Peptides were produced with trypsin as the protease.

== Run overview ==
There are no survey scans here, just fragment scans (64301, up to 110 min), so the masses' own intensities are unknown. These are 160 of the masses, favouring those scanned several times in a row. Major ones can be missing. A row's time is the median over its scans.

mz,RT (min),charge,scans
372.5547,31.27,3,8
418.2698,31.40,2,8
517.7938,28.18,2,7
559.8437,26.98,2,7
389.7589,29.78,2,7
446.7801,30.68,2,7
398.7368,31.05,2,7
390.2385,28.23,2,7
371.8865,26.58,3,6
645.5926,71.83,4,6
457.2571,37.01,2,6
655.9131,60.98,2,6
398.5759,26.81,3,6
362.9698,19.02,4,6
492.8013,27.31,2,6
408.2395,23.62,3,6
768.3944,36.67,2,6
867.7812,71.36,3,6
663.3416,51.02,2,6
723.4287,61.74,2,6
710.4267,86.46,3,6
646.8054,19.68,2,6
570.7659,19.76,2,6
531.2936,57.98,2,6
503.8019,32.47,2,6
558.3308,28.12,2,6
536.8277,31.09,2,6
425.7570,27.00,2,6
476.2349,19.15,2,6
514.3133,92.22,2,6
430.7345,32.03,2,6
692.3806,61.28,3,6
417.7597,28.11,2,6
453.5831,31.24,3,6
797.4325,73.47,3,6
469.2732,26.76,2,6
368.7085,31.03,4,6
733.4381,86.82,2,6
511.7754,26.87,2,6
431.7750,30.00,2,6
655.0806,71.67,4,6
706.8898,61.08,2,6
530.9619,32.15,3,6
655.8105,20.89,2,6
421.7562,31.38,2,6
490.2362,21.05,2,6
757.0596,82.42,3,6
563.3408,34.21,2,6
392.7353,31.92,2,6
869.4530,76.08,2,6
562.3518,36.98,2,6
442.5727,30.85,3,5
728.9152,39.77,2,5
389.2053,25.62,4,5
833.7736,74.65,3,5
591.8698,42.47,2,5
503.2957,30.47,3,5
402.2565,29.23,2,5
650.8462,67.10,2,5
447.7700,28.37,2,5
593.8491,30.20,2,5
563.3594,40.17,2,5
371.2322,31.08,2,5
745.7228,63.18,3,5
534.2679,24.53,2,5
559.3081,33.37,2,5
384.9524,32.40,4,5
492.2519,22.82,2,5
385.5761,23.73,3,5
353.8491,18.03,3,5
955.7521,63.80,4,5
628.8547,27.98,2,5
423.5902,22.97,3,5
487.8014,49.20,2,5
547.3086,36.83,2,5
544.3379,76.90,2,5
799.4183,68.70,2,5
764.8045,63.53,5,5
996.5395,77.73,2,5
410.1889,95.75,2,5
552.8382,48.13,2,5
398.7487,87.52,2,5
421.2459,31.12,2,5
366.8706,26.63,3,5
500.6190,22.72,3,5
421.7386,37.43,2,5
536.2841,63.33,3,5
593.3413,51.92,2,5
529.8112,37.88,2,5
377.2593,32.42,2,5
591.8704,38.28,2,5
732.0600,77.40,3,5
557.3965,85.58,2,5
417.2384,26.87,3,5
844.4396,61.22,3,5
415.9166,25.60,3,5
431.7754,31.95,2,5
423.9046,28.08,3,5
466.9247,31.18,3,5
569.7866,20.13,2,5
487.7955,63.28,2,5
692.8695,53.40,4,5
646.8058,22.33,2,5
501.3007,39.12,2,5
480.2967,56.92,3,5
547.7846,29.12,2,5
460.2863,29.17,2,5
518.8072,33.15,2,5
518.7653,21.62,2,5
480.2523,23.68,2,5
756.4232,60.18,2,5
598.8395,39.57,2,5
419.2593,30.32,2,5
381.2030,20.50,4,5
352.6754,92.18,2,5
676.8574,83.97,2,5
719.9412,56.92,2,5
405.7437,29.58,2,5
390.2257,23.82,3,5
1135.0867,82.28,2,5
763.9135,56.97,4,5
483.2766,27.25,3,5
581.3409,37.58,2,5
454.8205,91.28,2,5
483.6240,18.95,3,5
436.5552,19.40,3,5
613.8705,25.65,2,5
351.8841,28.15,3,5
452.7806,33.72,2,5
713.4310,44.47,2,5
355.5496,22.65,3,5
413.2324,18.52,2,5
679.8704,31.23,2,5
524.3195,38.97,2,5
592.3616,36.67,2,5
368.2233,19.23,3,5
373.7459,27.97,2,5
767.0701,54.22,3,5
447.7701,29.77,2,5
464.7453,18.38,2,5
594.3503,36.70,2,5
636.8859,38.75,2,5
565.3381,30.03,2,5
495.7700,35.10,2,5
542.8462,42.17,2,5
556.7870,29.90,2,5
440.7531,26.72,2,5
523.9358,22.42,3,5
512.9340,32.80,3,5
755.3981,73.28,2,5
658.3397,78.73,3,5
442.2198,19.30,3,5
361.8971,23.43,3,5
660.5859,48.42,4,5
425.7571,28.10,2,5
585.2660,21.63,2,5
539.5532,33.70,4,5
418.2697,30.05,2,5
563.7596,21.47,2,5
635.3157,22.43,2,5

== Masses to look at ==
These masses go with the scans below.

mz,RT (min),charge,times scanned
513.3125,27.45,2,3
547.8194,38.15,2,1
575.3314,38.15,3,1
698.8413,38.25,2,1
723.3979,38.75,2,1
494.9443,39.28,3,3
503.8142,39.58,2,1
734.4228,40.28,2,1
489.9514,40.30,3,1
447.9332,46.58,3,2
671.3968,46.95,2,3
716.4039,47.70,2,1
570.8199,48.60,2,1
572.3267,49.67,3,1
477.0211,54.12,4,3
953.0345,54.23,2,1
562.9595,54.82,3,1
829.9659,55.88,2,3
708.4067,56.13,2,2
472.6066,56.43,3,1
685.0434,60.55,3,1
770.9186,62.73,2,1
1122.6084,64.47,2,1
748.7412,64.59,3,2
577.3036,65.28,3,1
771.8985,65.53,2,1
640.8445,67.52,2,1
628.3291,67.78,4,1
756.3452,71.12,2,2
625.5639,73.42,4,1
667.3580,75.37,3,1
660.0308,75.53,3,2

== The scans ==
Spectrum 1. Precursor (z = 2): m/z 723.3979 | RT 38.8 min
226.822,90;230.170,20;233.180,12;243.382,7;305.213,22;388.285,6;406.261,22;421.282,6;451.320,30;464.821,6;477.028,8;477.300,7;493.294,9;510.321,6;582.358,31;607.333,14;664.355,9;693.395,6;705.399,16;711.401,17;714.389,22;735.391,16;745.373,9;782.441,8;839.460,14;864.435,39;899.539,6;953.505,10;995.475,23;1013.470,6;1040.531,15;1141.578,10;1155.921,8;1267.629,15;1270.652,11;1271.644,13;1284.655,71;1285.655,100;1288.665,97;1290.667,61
Sequence: (+304.21)-TSNGAEMK(+304.21)
Estimated probability: 0.99
Peaks accounted for: b6 = 864.435, y2 = 582.358, y1 = 451.320, b7 = 995.475, b1 = 406.261, tag ion = 305.213, precursor-H2O++ = 714.389, y3 = 711.401, b5 = 735.391, y7 = 1040.531, y5 = 839.460, b3 = 607.333, y6 = 953.505, b2 = 493.294, b4 = 664.355, y4 = 782.441, y3-H2O = 693.395

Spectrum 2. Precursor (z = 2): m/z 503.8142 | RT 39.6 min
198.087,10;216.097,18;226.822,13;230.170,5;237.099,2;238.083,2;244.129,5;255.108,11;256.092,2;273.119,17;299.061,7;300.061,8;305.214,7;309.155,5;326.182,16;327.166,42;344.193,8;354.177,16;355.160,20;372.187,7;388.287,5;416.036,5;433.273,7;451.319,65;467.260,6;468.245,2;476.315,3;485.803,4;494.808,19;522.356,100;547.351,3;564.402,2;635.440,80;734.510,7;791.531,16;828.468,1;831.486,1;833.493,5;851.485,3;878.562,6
Sequence: QSGVLAK(+304.21)
Estimated probability: 0.99
Peaks accounted for: y2 = 522.356, y3 = 635.440, y1 = 451.319, b4-NH3 = 355.160, precursor-H2O++ = 494.808, b2 = 216.097, b3 = 273.119, y5 = 791.531, b4-H2O = 354.177, b3-H2O = 255.108, b2-H2O = 198.087, a4 = 344.193, b4 = 372.187, y4 = 734.510, tag ion = 305.214, b5-H2O = 467.260, y6 = 878.562, internal SGV = 244.129, b5-NH3 = 468.245, b3-NH3 = 256.092

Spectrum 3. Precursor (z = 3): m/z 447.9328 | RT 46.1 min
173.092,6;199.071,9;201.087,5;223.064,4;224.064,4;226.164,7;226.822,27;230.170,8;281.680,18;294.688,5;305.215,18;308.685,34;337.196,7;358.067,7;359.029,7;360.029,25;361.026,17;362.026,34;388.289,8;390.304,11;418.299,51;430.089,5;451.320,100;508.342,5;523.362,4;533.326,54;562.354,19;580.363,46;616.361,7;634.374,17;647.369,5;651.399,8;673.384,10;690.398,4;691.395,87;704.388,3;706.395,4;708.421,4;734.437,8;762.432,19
Sequence: (+304.21)-IDTGAEK(+304.21)
Estimated probability: 0.99
Peaks accounted for: y1 = 451.320, b4 = 691.395, b2 = 533.326, b1 = 418.299, y2 = 580.363, y2-H2O = 562.354, b5 = 762.432, tag ion = 305.215, y2-H2O++ = 281.680, b3 = 634.374, a1 = 390.304, b4-H2O = 673.384, y3 = 651.399, a5 = 734.437, y1++ = 226.164, b3-H2O = 616.361, internal AE-CO = 173.092, internal AE = 201.087, y4 = 708.421

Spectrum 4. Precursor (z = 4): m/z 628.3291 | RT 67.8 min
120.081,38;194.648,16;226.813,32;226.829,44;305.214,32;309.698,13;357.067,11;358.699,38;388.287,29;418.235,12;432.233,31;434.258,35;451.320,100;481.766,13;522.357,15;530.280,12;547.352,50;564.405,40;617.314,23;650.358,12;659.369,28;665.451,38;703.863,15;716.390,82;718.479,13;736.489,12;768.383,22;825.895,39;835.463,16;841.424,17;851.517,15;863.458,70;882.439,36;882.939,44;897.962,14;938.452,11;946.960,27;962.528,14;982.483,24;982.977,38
Sequence: NK(+304.21)AELDEYREELVSHFAR
Estimated probability: 0.99
Peaks accounted for: y6 = 716.390, b2 = 547.352, y14++ isotope = 882.939, y13++ = 825.895, y6++ = 358.699, imm(F) = 120.081, y16++ isotope = 982.977, y14++ = 882.439, tag ion = 305.214, y15++ = 946.960, y16++ = 982.483, y5 = 617.314, y12++ = 768.383, b11++ = 841.424, y11++ = 703.863, b12++ = 897.962, b3++ = 309.698, y4 = 530.280, y15-NH3++ = 938.452

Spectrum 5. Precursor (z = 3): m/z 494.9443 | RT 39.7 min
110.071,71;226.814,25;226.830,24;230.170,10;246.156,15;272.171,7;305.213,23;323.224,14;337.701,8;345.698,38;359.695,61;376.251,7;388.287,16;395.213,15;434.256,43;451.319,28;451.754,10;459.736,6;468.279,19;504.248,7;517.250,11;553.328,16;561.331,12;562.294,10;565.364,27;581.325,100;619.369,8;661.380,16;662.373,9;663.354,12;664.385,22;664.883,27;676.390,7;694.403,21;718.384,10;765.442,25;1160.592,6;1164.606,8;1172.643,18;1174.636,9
Sequence: (+304.21)-EFHAENK(+304.21)
Estimated probability: 0.99
Peaks accounted for: b2 = 581.325, imm(H) = 110.071, b3++ = 359.695, b1 = 434.256, y1 = 451.319, y2 = 565.364, y4 = 765.442, tag ion = 305.213, y3 = 694.403, a2 = 553.328, b4++ = 395.213, y5++ = 451.754, b3 = 718.384, y3-H2O = 676.390, b5++ = 459.736

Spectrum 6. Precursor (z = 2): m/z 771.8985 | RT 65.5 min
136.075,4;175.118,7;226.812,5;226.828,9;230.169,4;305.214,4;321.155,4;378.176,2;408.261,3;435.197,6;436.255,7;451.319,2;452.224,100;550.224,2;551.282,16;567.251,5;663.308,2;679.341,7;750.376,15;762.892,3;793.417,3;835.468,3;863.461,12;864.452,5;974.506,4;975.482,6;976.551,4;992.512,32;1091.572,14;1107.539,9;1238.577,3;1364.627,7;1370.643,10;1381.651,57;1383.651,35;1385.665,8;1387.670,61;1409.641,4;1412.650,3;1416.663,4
Sequence: (+304.21)-MDQALLDGGYR
Estimated probability: 0.99
Peaks accounted for: y4 = 452.224, y9 = 992.512, b2 = 551.282, b4 = 750.376, b7 = 1091.572, b5 = 863.461, y10 = 1107.539, y1 = 175.118, b3 = 679.341, b1 = 436.255, y9-NH3 = 975.482, y4-NH3 = 435.197, y8 = 864.452, y5 = 567.251, imm(Y) = 136.075, b6 = 976.551, tag ion = 305.214, y2-NH3 = 321.155, y9-H2O = 974.506, precursor-H2O++ = 762.892, y7 = 793.417, a5 = 835.468, a1 = 408.261, y5-NH3 = 550.224, y6-NH3 = 663.308, y3-NH3 = 378.176

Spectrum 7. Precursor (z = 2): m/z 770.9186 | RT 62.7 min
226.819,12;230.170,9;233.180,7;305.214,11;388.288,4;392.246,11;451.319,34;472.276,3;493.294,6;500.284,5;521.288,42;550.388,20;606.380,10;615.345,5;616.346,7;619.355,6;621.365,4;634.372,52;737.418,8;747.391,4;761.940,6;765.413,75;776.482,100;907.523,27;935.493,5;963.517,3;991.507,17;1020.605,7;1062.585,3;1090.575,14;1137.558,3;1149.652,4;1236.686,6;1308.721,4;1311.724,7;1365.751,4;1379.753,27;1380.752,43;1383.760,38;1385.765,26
Sequence: (+304.21)-VSDAFVEAGSVR
Estimated probability: 0.60
Not ruled out: anything else, 0.40
Peaks accounted for: tag ion = 305.214, y9 = 935.493, y11 = 1137.558
Probable co-eluting peptide: (+304.21)-SEIMPEVK(+304.21) (2+, m/z 770.95): y1 = 451.319, b2 = 521.288, y2 = 550.388, b3 = 634.372, b4 = 765.413, y4 = 776.482, y5 = 907.523, b6 = 991.507, y6 = 1020.605, b7 = 1090.575, y7 = 1149.652

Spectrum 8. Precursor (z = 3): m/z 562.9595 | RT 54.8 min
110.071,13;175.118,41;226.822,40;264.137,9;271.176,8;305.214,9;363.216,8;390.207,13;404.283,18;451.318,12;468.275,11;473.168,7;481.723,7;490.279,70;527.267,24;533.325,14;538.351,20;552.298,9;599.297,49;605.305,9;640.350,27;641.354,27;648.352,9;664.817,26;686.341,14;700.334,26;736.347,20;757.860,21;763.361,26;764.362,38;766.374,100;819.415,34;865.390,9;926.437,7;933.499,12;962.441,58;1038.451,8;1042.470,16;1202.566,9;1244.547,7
Sequence: (+304.21)-YTRPEMDMAIR
Estimated probability: 0.99
Peaks accounted for: y4 = 490.279, y8 = 962.441, b7++ = 599.297, y1 = 175.118, b8++ = 664.817, b9++ = 700.334, y6 = 736.347, b1 = 468.275, y10-NH3 = 1202.566, y5 = 605.305, y7 = 865.390, tag ion = 305.214, b3++ = 363.216, y2-NH3 = 271.176, internal PEMD = 473.168, y8++ = 481.723

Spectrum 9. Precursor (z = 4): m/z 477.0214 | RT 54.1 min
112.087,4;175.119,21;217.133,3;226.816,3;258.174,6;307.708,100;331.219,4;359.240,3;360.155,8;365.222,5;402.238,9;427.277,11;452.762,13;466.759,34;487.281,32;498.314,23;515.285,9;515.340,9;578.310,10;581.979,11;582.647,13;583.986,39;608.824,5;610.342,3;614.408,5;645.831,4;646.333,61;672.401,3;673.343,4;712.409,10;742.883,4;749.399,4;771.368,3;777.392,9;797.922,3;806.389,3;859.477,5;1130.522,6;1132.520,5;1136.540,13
Sequence: (+304.21)-VRENEPFDVALRR
Estimated probability: 0.99
Peaks accounted for: y5++ = 307.708, b8++ = 646.333, b5++ = 466.759, y8++ = 487.281, y4-NH3 = 498.314, y1 = 175.119, y3-NH3 = 427.277, y6-NH3 = 712.409, b6++ = 515.285, b4++ = 402.238, y4 = 515.340, internal PFD = 360.155, y4++ = 258.174, y10++ = 608.824, y7-NH3 = 859.477, y6++ = 365.222, y5 = 614.408, y11++ = 673.343, y2 = 331.219, y12-NH3++ = 742.883, imm(R-NH3) = 112.087, b3-NH3 = 672.401

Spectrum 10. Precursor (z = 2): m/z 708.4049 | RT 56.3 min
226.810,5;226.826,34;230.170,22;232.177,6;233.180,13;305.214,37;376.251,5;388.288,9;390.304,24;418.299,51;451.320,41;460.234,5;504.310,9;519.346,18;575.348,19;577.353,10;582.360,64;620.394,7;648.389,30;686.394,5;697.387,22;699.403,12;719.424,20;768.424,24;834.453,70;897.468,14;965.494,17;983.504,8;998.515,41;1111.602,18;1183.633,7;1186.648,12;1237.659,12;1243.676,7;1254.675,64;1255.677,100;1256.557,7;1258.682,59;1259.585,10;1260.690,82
Sequence: (+304.21)-LTEADMK(+304.21)
Estimated probability: 0.99
Peaks accounted for: b5 = 834.453, y2 = 582.360, b1 = 418.299, y1 = 451.320, y6 = 998.515, tag ion = 305.214, b3 = 648.389, a1 = 390.304, y4 = 768.424, y3 = 697.387, b4 = 719.424, b2 = 519.346, b6 = 965.494, y5 = 897.468, precursor-H2O++ = 699.403, a3 = 620.394

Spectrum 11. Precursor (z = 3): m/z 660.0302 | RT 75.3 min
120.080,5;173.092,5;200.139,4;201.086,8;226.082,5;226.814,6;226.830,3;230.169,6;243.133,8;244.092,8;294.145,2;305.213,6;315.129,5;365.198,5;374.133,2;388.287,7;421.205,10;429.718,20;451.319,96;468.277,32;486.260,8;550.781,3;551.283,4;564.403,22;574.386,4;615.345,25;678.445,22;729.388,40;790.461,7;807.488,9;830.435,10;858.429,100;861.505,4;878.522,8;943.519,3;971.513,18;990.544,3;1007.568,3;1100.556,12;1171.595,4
Sequence: (+304.21)-YFNELEAENIK(+304.21)
Estimated probability: 0.99
Peaks accounted for: b4 = 858.429, y1 = 451.319, b3 = 729.388, b1 = 468.277, b2 = 615.345, y3 = 678.445, y2 = 564.403, b5 = 971.513, b6 = 1100.556, a4 = 830.435, y4 = 807.488, internal EL = 243.133, internal NE = 244.092, y5 = 878.522, internal EA = 201.086, y4-NH3 = 790.461, tag ion = 305.213, imm(F) = 120.080, internal NE-H2O = 226.082, internal AEN = 315.129, internal EA-CO = 173.092, b7 = 1171.595, y5-NH3 = 861.505, y6-NH3 = 990.544, y6 = 1007.568, a5 = 943.519

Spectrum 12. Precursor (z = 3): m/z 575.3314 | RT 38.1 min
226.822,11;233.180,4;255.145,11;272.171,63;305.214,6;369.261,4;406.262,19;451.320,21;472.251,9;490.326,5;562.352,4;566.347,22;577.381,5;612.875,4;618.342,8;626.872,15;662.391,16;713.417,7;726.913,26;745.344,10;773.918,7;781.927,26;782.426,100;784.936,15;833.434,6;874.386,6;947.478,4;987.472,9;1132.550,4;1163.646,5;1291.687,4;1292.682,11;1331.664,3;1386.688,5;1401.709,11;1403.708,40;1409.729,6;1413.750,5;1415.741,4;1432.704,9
Sequence: (+304.21)-K(+304.21)IESGEAEPR
Estimated probability: 0.99
Peaks accounted for: y2 = 272.171, b8++ = 726.913, b7++ = 662.391, b6++ = 626.872, y2-NH3 = 255.145, y7 = 745.344, y4 = 472.251, y9 = 987.472, y8 = 874.386, tag ion = 305.214, b3++ = 490.326, b1++ = 369.261, b5++ = 562.352

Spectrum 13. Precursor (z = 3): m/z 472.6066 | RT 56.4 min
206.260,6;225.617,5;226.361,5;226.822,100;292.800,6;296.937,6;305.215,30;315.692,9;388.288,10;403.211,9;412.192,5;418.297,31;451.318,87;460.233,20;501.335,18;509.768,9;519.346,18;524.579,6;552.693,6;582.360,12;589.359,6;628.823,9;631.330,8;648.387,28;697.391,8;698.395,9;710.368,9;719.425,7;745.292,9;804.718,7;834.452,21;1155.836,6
Same neutral mass as scan 10, at another charge and at about the same time. Recurring here: that scan's b1, b2, b3, b4, b5, y1, y2 and y3.
Sequence: (+304.21)-LTEADMK(+304.21)
Estimated probability: 0.99
Peaks accounted for: y1 = 451.318, b1 = 418.297, tag ion = 305.215, b3 = 648.387, b5 = 834.452, b2 = 519.346, b2-H2O = 501.335, y2 = 582.360, y3 = 697.391, b4 = 719.425

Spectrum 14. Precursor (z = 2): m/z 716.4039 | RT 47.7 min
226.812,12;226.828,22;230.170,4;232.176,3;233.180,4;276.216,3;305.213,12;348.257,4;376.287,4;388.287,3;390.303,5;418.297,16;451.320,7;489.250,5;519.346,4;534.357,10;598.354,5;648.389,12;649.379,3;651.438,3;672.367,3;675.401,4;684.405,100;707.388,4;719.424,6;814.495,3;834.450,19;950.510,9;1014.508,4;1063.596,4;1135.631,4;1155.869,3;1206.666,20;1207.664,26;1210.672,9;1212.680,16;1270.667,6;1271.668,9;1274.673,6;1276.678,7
Against scan 13, this peptide measures about 16.00 Da heavier. The peaks in common include that scan's b1, b2, b3, b4, b5 and y1. Moved by the same mass: that scan's y2 to 598.354.
Sequence: (+304.21)-LTEADM(+15.99)K(+304.21)
Estimated probability: 0.99
Peaks accounted for: precursor-CH4SO++ = 684.405, b5 = 834.450, b1 = 418.297, b3 = 648.389, tag ion = 305.213, y2-CH4SO = 534.357, y6-CH4SO = 950.510, y1 = 451.320, b4 = 719.424, a1 = 390.303, y2 = 598.354, y6 = 1014.508, b2 = 519.346, y3-CH4SO = 649.379

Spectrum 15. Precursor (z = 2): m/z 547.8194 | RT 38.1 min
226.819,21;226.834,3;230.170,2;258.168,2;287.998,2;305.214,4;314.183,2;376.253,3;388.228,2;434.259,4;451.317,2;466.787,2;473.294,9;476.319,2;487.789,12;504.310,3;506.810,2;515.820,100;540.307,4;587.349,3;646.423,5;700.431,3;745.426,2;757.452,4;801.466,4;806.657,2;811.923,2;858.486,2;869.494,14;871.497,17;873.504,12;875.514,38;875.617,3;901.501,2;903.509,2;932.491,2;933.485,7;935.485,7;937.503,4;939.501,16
Sequence: (+304.21)-AQM(+15.99)IGVR
Estimated probability: 0.85
Not ruled out: anything else, 0.15
Peaks accounted for: precursor-CH4SO++ = 515.820, tag ion = 305.214, b5-CH4SO = 757.452, b2 = 504.310, b3-CH4SO = 587.349, b1 = 376.253, b4-CH4SO = 700.431, a2 = 476.319, y3-NH3 = 314.183, b6-NH3 = 903.509

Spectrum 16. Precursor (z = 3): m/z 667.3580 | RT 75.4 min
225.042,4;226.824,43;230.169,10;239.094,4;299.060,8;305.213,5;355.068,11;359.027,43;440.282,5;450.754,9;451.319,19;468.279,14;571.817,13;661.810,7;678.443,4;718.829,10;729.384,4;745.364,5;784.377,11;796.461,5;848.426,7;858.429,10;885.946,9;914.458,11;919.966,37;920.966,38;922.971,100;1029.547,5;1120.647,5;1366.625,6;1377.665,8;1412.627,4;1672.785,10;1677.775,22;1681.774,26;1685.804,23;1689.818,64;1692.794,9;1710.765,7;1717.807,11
Sequence: (+304.21)-YFNELEAENIK(+304.21) + a sodium ion in place of a proton (+21.982 Da) (site open)
Estimated probability: 0.40
Not ruled out: anything else, 0.60
Peaks accounted for: y1 = 451.319, b1 = 468.279, y7++ = 571.817, b4 = 858.429, y5++ = 450.754, y6 = 1029.547, a1 = 440.282, tag ion = 305.213, b3 = 729.384, y3 = 678.443

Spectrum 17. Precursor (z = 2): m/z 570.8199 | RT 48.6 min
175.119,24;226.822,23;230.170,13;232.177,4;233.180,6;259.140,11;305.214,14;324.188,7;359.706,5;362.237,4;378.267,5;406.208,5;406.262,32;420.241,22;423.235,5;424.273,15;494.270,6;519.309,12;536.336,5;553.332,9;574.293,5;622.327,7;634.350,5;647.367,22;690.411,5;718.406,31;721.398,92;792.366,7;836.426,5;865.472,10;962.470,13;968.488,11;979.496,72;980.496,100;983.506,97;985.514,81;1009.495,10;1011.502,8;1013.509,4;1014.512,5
Sequence: (+304.21)-DVQAFTR
Estimated probability: 0.99
Peaks accounted for: y6 = 721.398, b4 = 718.406, y1 = 175.119, b1 = 420.241, b3 = 647.367, tag ion = 305.214, b2 = 519.309, y2-NH3 = 259.140, b5 = 865.472, y5 = 622.327, y4 = 494.270, y3 = 423.235, a4 = 690.411, y3-NH3 = 406.208

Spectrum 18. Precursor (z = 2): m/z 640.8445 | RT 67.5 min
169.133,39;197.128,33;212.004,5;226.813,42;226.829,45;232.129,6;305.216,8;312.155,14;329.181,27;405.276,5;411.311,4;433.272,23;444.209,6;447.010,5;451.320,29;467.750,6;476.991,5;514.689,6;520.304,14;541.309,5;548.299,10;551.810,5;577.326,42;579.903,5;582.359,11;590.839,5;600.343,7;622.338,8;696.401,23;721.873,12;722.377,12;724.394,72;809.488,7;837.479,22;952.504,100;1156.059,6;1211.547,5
Sequence: (+304.21)-QSGFLDPVN
Estimated probability: 0.99
Peaks accounted for: b6 = 952.504, b4 = 724.394, b3 = 577.326, internal PV-CO = 169.133, internal PV = 197.128, y3 = 329.181, a4 = 696.401, b1 = 433.272, b5 = 837.479, b2 = 520.304, y3-NH3 = 312.155, tag ion = 305.216, a5 = 809.488, y4 = 444.209, y2 = 232.129, a1 = 405.276

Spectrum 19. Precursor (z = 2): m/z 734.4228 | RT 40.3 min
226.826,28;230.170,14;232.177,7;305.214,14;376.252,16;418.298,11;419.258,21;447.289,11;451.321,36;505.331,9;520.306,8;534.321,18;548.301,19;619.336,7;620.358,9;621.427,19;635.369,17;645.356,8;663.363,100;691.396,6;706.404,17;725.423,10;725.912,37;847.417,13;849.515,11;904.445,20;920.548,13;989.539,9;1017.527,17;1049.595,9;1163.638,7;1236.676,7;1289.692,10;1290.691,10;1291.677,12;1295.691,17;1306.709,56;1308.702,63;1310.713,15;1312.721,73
Sequence: (+304.21)-NEANNGLK(+304.21)
Estimated probability: 0.99
Peaks accounted for: precursor-NH3++ = 725.912, y1 = 451.321, b1 = 419.258, b6 = 904.445, y3 = 621.427, b2 = 548.301, b7 = 1017.527, tag ion = 305.214, y6 = 920.548, b5 = 847.417, y5 = 849.515, precursor-H2O++ = 725.423, a7 = 989.539, y7 = 1049.595, a2 = 520.306, b3 = 619.336

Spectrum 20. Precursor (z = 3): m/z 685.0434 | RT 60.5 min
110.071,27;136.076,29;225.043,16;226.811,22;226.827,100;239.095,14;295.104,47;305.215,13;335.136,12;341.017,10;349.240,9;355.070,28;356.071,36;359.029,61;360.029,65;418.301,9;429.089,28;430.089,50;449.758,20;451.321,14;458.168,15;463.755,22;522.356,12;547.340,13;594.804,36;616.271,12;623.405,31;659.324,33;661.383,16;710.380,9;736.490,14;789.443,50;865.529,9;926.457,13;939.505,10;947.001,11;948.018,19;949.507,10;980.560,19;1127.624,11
Sequence: (+304.21)-LENQHFDEITK(+304.21)A
Estimated probability: 0.99
Peaks accounted for: b4 = 789.443, b7++ = 594.804, b8++ = 659.324, y3 = 623.405, imm(H) = 110.071, b5++ = 463.755, y6 = 980.560, b3 = 661.383, y4 = 736.490, b2 = 547.340, tag ion = 305.215, y2 = 522.356, y7 = 1127.624, b1 = 418.301, y5 = 865.529

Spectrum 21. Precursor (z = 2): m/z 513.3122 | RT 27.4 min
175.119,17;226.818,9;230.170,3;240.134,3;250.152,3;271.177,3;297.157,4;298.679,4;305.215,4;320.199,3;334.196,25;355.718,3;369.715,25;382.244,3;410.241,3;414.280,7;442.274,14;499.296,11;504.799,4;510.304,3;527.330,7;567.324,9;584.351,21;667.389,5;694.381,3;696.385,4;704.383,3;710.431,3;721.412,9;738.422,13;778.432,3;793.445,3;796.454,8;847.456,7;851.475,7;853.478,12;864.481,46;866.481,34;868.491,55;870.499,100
Sequence: (+304.21)-HGPAAIR
Estimated probability: 0.98
Peaks accounted for: b5++ = 369.715, b4++ = 334.196, y6 = 584.351, y1 = 175.119, b1 = 442.274, b5 = 738.422, b2 = 499.296, y6-NH3 = 567.324, a1 = 414.280, y5 = 527.330, b4 = 667.389, tag ion = 305.215, precursor-NH3++ = 504.799, internal GPAA = 297.157, a5 = 710.431, y5-NH3 = 510.304, internal PAA = 240.134, y2-NH3 = 271.177

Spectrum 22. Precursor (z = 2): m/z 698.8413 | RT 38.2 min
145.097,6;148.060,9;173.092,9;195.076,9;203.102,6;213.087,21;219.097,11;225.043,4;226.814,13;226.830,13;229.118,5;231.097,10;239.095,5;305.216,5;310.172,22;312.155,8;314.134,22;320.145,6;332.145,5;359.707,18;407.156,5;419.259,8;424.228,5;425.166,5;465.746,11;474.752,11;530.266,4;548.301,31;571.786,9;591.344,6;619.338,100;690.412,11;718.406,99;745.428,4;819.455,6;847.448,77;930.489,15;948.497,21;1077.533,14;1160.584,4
Sequence: (+304.21)-NEAVETETAE
Estimated probability: 0.99
Peaks accounted for: b3 = 619.338, b4 = 718.406, b5 = 847.448, b2 = 548.301, internal TET-H2O = 314.134, internal ET-H2O = 213.087, b6 = 948.497, b6-H2O = 930.489, b7 = 1077.533, a4 = 690.412, y2 = 219.097, internal ET = 231.097, y1 = 148.060, internal TA = 173.092, b1 = 419.259, internal ET-CO = 203.102, a5 = 819.455, internal TA-CO = 145.097, y3 = 320.145, a3 = 591.344, tag ion = 305.216, internal TET = 332.145, internal VE = 229.118, b8-H2O = 1160.584

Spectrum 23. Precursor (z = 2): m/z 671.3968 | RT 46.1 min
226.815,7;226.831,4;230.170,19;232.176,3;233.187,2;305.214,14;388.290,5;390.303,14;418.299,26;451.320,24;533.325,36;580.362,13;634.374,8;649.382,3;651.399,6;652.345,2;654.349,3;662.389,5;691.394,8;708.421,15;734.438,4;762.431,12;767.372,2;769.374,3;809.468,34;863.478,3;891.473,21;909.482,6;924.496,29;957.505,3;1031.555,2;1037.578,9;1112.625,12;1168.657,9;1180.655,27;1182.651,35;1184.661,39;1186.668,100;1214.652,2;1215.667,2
The same neutral mass as scan 3, at another charge and at about the same time. Shared peaks include scan 3's b2, b3, b4, b5, y1, y2, y3 and y4.
Sequence: (+304.21)-IDTGAEK(+304.21)
Estimated probability: 0.99
Peaks accounted for: b2 = 533.325, y5 = 809.468, y6 = 924.496, b1 = 418.299, y1 = 451.320, b6 = 891.473, y4 = 708.421, tag ion = 305.214, a1 = 390.303, y2 = 580.362, b5 = 762.431, b4 = 691.394, b3 = 634.374, y3 = 651.399, precursor-H2O++ = 662.389, a5 = 734.438, a6 = 863.478

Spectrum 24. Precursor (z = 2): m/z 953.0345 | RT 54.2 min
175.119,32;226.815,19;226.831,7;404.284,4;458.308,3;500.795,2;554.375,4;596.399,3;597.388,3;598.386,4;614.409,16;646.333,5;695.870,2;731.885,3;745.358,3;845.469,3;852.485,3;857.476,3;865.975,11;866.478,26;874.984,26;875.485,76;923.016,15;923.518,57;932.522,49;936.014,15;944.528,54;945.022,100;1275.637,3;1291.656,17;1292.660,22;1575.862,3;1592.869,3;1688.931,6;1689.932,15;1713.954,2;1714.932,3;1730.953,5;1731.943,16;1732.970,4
Same neutral mass as scan 9, in a different charge state and at about the same time. The peaks in common include that scan's b8++, y1 and y5.
Sequence: (+304.21)-VRENEPFDVALRR
Estimated probability: 0.90
Peaks accounted for: precursor-NH3++ isotope = 945.022, precursor-NH3++ = 944.528, b5 = 932.522, y1 = 175.119, b8 isotope = 1292.660, b8 = 1291.656, y5 = 614.409, b12++ = 865.975, b8++ = 646.333, b12 = 1730.953, b1 = 404.284, b12-NH3++ = 857.476, y5-NH3 = 597.388, b9++ = 695.870

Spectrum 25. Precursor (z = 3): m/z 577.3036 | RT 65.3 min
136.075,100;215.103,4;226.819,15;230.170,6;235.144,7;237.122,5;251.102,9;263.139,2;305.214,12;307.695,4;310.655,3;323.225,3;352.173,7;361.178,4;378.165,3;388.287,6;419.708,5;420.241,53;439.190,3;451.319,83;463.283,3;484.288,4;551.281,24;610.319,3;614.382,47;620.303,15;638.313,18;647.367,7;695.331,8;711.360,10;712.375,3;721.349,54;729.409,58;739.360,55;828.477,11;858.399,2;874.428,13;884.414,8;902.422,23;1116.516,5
Sequence: (+304.21)-N(+0.98)MSTYVDYK(+304.21)
Estimated probability: 0.99
Peaks accounted for: imm(Y) = 136.075, y1 = 451.319, y3 = 729.409, b4 = 739.360, b4-H2O = 721.349, b1 = 420.241, y2 = 614.382, b2 = 551.281, b5 = 902.422, b3 = 638.313, b3-H2O = 620.303, a5 = 874.428, tag ion = 305.214, y4 = 828.477, b5-H2O = 884.414, internal YV-CO = 235.144, b7 = 1116.516, internal VD = 215.103, y2++ = 307.695, internal YVD = 378.165, a3 = 610.319, internal YV = 263.139

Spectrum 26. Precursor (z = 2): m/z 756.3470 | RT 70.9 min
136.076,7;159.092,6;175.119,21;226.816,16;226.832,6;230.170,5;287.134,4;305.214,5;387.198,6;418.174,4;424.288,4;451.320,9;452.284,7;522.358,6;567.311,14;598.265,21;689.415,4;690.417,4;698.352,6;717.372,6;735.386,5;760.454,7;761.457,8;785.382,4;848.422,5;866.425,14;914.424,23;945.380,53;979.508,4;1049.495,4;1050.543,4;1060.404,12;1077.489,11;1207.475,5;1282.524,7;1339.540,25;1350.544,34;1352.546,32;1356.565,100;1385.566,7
Sequence: (+304.21)-FDMSEYMER
Estimated probability: 0.99
Peaks accounted for: y7 = 945.380, b5 = 914.424, y1 = 175.119, y4 = 598.265, b2 = 567.311, y8 = 1060.404, b6 = 1077.489, b1 = 452.284, imm(Y) = 136.076, b3 = 698.352, tag ion = 305.214, a1 = 424.288, y2-NH3 = 287.134, b4 = 785.382, a6 = 1049.495, y3-NH3 = 418.174

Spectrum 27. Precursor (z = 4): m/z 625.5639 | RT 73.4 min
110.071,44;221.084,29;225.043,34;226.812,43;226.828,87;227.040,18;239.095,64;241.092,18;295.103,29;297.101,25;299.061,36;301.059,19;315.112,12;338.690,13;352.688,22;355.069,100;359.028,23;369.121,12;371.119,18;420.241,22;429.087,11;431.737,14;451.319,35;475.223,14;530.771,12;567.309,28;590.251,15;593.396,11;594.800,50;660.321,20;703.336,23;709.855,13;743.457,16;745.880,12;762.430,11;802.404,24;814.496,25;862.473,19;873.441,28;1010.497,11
Sequence: (+304.21)-DFHINEAGMVAHAVLDENGR
Estimated probability: 0.99
Peaks accounted for: b8++ = 594.800, imm(H) = 110.071, b2 = 567.309, y8 = 873.441, y7 = 802.404, y6 = 703.336, b1 = 420.241, b3++ = 352.688, b9++ = 660.321, y5 = 590.251, y4 = 475.223, b10++ = 709.855, b6++ = 530.771, y9 = 1010.497

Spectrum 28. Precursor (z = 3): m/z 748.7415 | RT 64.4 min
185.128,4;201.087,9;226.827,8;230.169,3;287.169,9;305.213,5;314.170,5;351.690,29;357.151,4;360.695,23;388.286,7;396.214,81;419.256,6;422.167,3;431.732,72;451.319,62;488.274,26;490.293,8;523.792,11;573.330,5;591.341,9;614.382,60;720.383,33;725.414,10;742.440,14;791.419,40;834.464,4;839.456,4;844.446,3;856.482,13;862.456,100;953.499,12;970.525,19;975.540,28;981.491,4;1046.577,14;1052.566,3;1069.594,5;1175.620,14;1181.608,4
Sequence: (+304.21)-NATEAALAEVNNQYK(+304.21)
Estimated probability: 0.99
Peaks accounted for: b6 = 862.456, y1 = 451.319, y2 = 614.382, b5 = 791.419, b4 = 720.383, b7 = 975.540, y5 = 970.525, b9 = 1175.620, y3 = 742.440, b8 = 1046.577, y4 = 856.482, y5-NH3 = 953.499, y3-NH3 = 725.414, b3 = 591.341, internal EA = 201.087, b2 = 490.293, b1 = 419.256, y6 = 1069.594, internal LAE = 314.170, tag ion = 305.213, b3-H2O = 573.330, y4-NH3 = 839.456, internal NNQ = 357.151, internal AL = 185.128, a6 = 834.464, y7-NH3 = 1181.608, b6-H2O = 844.446, y6-NH3 = 1052.566

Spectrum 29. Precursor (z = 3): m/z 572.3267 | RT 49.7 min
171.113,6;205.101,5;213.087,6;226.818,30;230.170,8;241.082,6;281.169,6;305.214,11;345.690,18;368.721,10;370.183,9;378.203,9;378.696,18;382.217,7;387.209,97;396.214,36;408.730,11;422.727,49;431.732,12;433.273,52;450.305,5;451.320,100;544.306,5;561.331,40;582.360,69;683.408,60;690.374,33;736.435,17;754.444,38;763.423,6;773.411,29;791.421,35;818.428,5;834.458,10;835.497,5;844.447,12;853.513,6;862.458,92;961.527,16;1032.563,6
Sequence: (+304.21)-QQETAVATMK(+304.21)
Estimated probability: 0.99
Peaks accounted for: y1 = 451.320, b5 = 862.458, y2 = 582.360, y3 = 683.408, b1 = 433.273, b2 = 561.331, y4 = 754.444, b4 = 791.421, b3 = 690.374, b4-H2O = 773.411, y4-H2O = 736.435, b6 = 961.527, b5-H2O = 844.447, tag ion = 305.214, a5 = 834.458, y4-H2O++ = 368.721, a4 = 763.423, internal AV = 171.113, b7 = 1032.563, y5 = 853.513, b2-NH3 = 544.306, y5-H2O = 835.497

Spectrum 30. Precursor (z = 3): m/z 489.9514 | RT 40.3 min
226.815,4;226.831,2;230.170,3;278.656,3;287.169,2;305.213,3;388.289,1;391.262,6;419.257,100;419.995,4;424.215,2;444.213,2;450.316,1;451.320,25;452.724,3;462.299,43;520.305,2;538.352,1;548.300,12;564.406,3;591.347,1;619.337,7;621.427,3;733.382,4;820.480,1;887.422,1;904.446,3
Same neutral mass as scan 19, in a different charge state and at about the same time. Shared peaks include scan 19's b1, b2, b3, b6, y1 and y3.
Sequence: (+304.21)-NEANNGLK(+304.21)
Estimated probability: 0.99
Peaks accounted for: b1 = 419.257, y1 = 451.320, b2 = 548.300, b3 = 619.337, a1 = 391.262, b4 = 733.382, tag ion = 305.213, y3 = 621.427, y2 = 564.406, b6 = 904.446, a2 = 520.305, a3 = 591.347, b6-NH3 = 887.422

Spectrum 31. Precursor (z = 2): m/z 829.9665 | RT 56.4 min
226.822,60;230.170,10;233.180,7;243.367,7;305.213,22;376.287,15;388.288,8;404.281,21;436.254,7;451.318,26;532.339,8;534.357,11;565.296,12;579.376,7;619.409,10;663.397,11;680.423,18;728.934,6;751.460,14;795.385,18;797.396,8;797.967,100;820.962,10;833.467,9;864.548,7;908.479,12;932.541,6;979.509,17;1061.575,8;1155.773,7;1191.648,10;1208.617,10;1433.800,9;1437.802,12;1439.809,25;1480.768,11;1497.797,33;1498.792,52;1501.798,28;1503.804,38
Sequence: (+304.21)-METELATQK(+304.21)
Estimated probability: 0.99
Peaks accounted for: y1 = 451.318, tag ion = 305.213, y3 = 680.423, b4 = 795.385, b6 = 979.509, y4 = 751.460, b5 = 908.479, b2 = 565.296, y3-NH3 = 663.397, precursor-H2O++ = 820.962, b8 = 1208.617, y5 = 864.548, y2 = 579.376, b1 = 436.254

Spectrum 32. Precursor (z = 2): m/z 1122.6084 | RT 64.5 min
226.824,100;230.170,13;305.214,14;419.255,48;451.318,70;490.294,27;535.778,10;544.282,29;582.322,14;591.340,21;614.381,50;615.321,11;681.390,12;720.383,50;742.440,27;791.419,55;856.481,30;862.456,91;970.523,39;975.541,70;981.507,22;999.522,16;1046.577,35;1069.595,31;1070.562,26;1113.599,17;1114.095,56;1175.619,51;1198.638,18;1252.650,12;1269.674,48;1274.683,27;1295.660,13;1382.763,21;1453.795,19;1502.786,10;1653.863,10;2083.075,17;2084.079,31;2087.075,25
Same neutral mass as scan 28, at another charge and at about the same time. Shared peaks include that scan's b8, b9, y1, y2, y3, y4, y5 and y6.
Sequence: (+304.21)-NATEAALAEVNNQYK(+304.21)
Estimated probability: 0.99
Peaks accounted for: b6 = 862.456, b7 = 975.541, y1 = 451.318, precursor-NH3++ = 1114.095, b5 = 791.419, b9 = 1175.619, y2 = 614.381, b4 = 720.383, b1 = 419.255, y8 = 1269.674, y5 = 970.523, b8 = 1046.577, y6 = 1069.595, y4 = 856.481, y3 = 742.440, b2 = 490.294, b10 = 1274.683, y9 = 1382.763, b3 = 591.340, y10 = 1453.795, y7 = 1198.638, precursor-H2O++ = 1113.599, tag ion = 305.214, y8-NH3 = 1252.650, b12 = 1502.786, y12 = 1653.863

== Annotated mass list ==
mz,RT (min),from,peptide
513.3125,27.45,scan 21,(+304.21)-HGPAAIR
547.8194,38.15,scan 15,(+304.21)-AQM(+15.99)IGVR
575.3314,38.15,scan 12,(+304.21)-K(+304.21)IESGEAEPR
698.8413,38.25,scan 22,(+304.21)-NEAVETETAE
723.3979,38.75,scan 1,(+304.21)-TSNGAEMK(+304.21)
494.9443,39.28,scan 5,(+304.21)-EFHAENK(+304.21)
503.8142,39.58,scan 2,QSGVLAK(+304.21)
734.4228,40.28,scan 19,(+304.21)-NEANNGLK(+304.21)
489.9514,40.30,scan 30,(+304.21)-NEANNGLK(+304.21)
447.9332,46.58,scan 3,(+304.21)-IDTGAEK(+304.21)
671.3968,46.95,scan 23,(+304.21)-IDTGAEK(+304.21)
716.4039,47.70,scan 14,(+304.21)-LTEADM(+15.99)K(+304.21)
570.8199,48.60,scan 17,(+304.21)-DVQAFTR
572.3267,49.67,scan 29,(+304.21)-QQETAVATMK(+304.21)
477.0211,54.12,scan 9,(+304.21)-VRENEPFDVALRR
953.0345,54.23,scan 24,(+304.21)-VRENEPFDVALRR
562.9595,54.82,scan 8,(+304.21)-YTRPEMDMAIR
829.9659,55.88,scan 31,(+304.21)-METELATQK(+304.21)
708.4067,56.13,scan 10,(+304.21)-LTEADMK(+304.21)
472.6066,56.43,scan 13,(+304.21)-LTEADMK(+304.21)
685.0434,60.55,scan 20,(+304.21)-LENQHFDEITK(+304.21)A
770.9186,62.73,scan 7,(+304.21)-VSDAFVEAGSVR (uncertain)
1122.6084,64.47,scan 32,(+304.21)-NATEAALAEVNNQYK(+304.21)
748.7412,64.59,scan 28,(+304.21)-NATEAALAEVNNQYK(+304.21)
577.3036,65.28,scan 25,(+304.21)-N(+0.98)MSTYVDYK(+304.21)
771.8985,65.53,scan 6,(+304.21)-MDQALLDGGYR
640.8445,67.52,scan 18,(+304.21)-QSGFLDPVN
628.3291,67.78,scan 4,NK(+304.21)AELDEYREELVSHFAR
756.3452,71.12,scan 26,(+304.21)-FDMSEYMER
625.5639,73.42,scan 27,(+304.21)-DFHINEAGMVAHAVLDENGR
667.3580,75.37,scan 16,(+304.21)-YFNELEAENIK(+304.21) with a sodium ion in place of a proton (+21.982 Da); the site is not settled (only a guess)
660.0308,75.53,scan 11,(+304.21)-YFNELEAENIK(+304.21)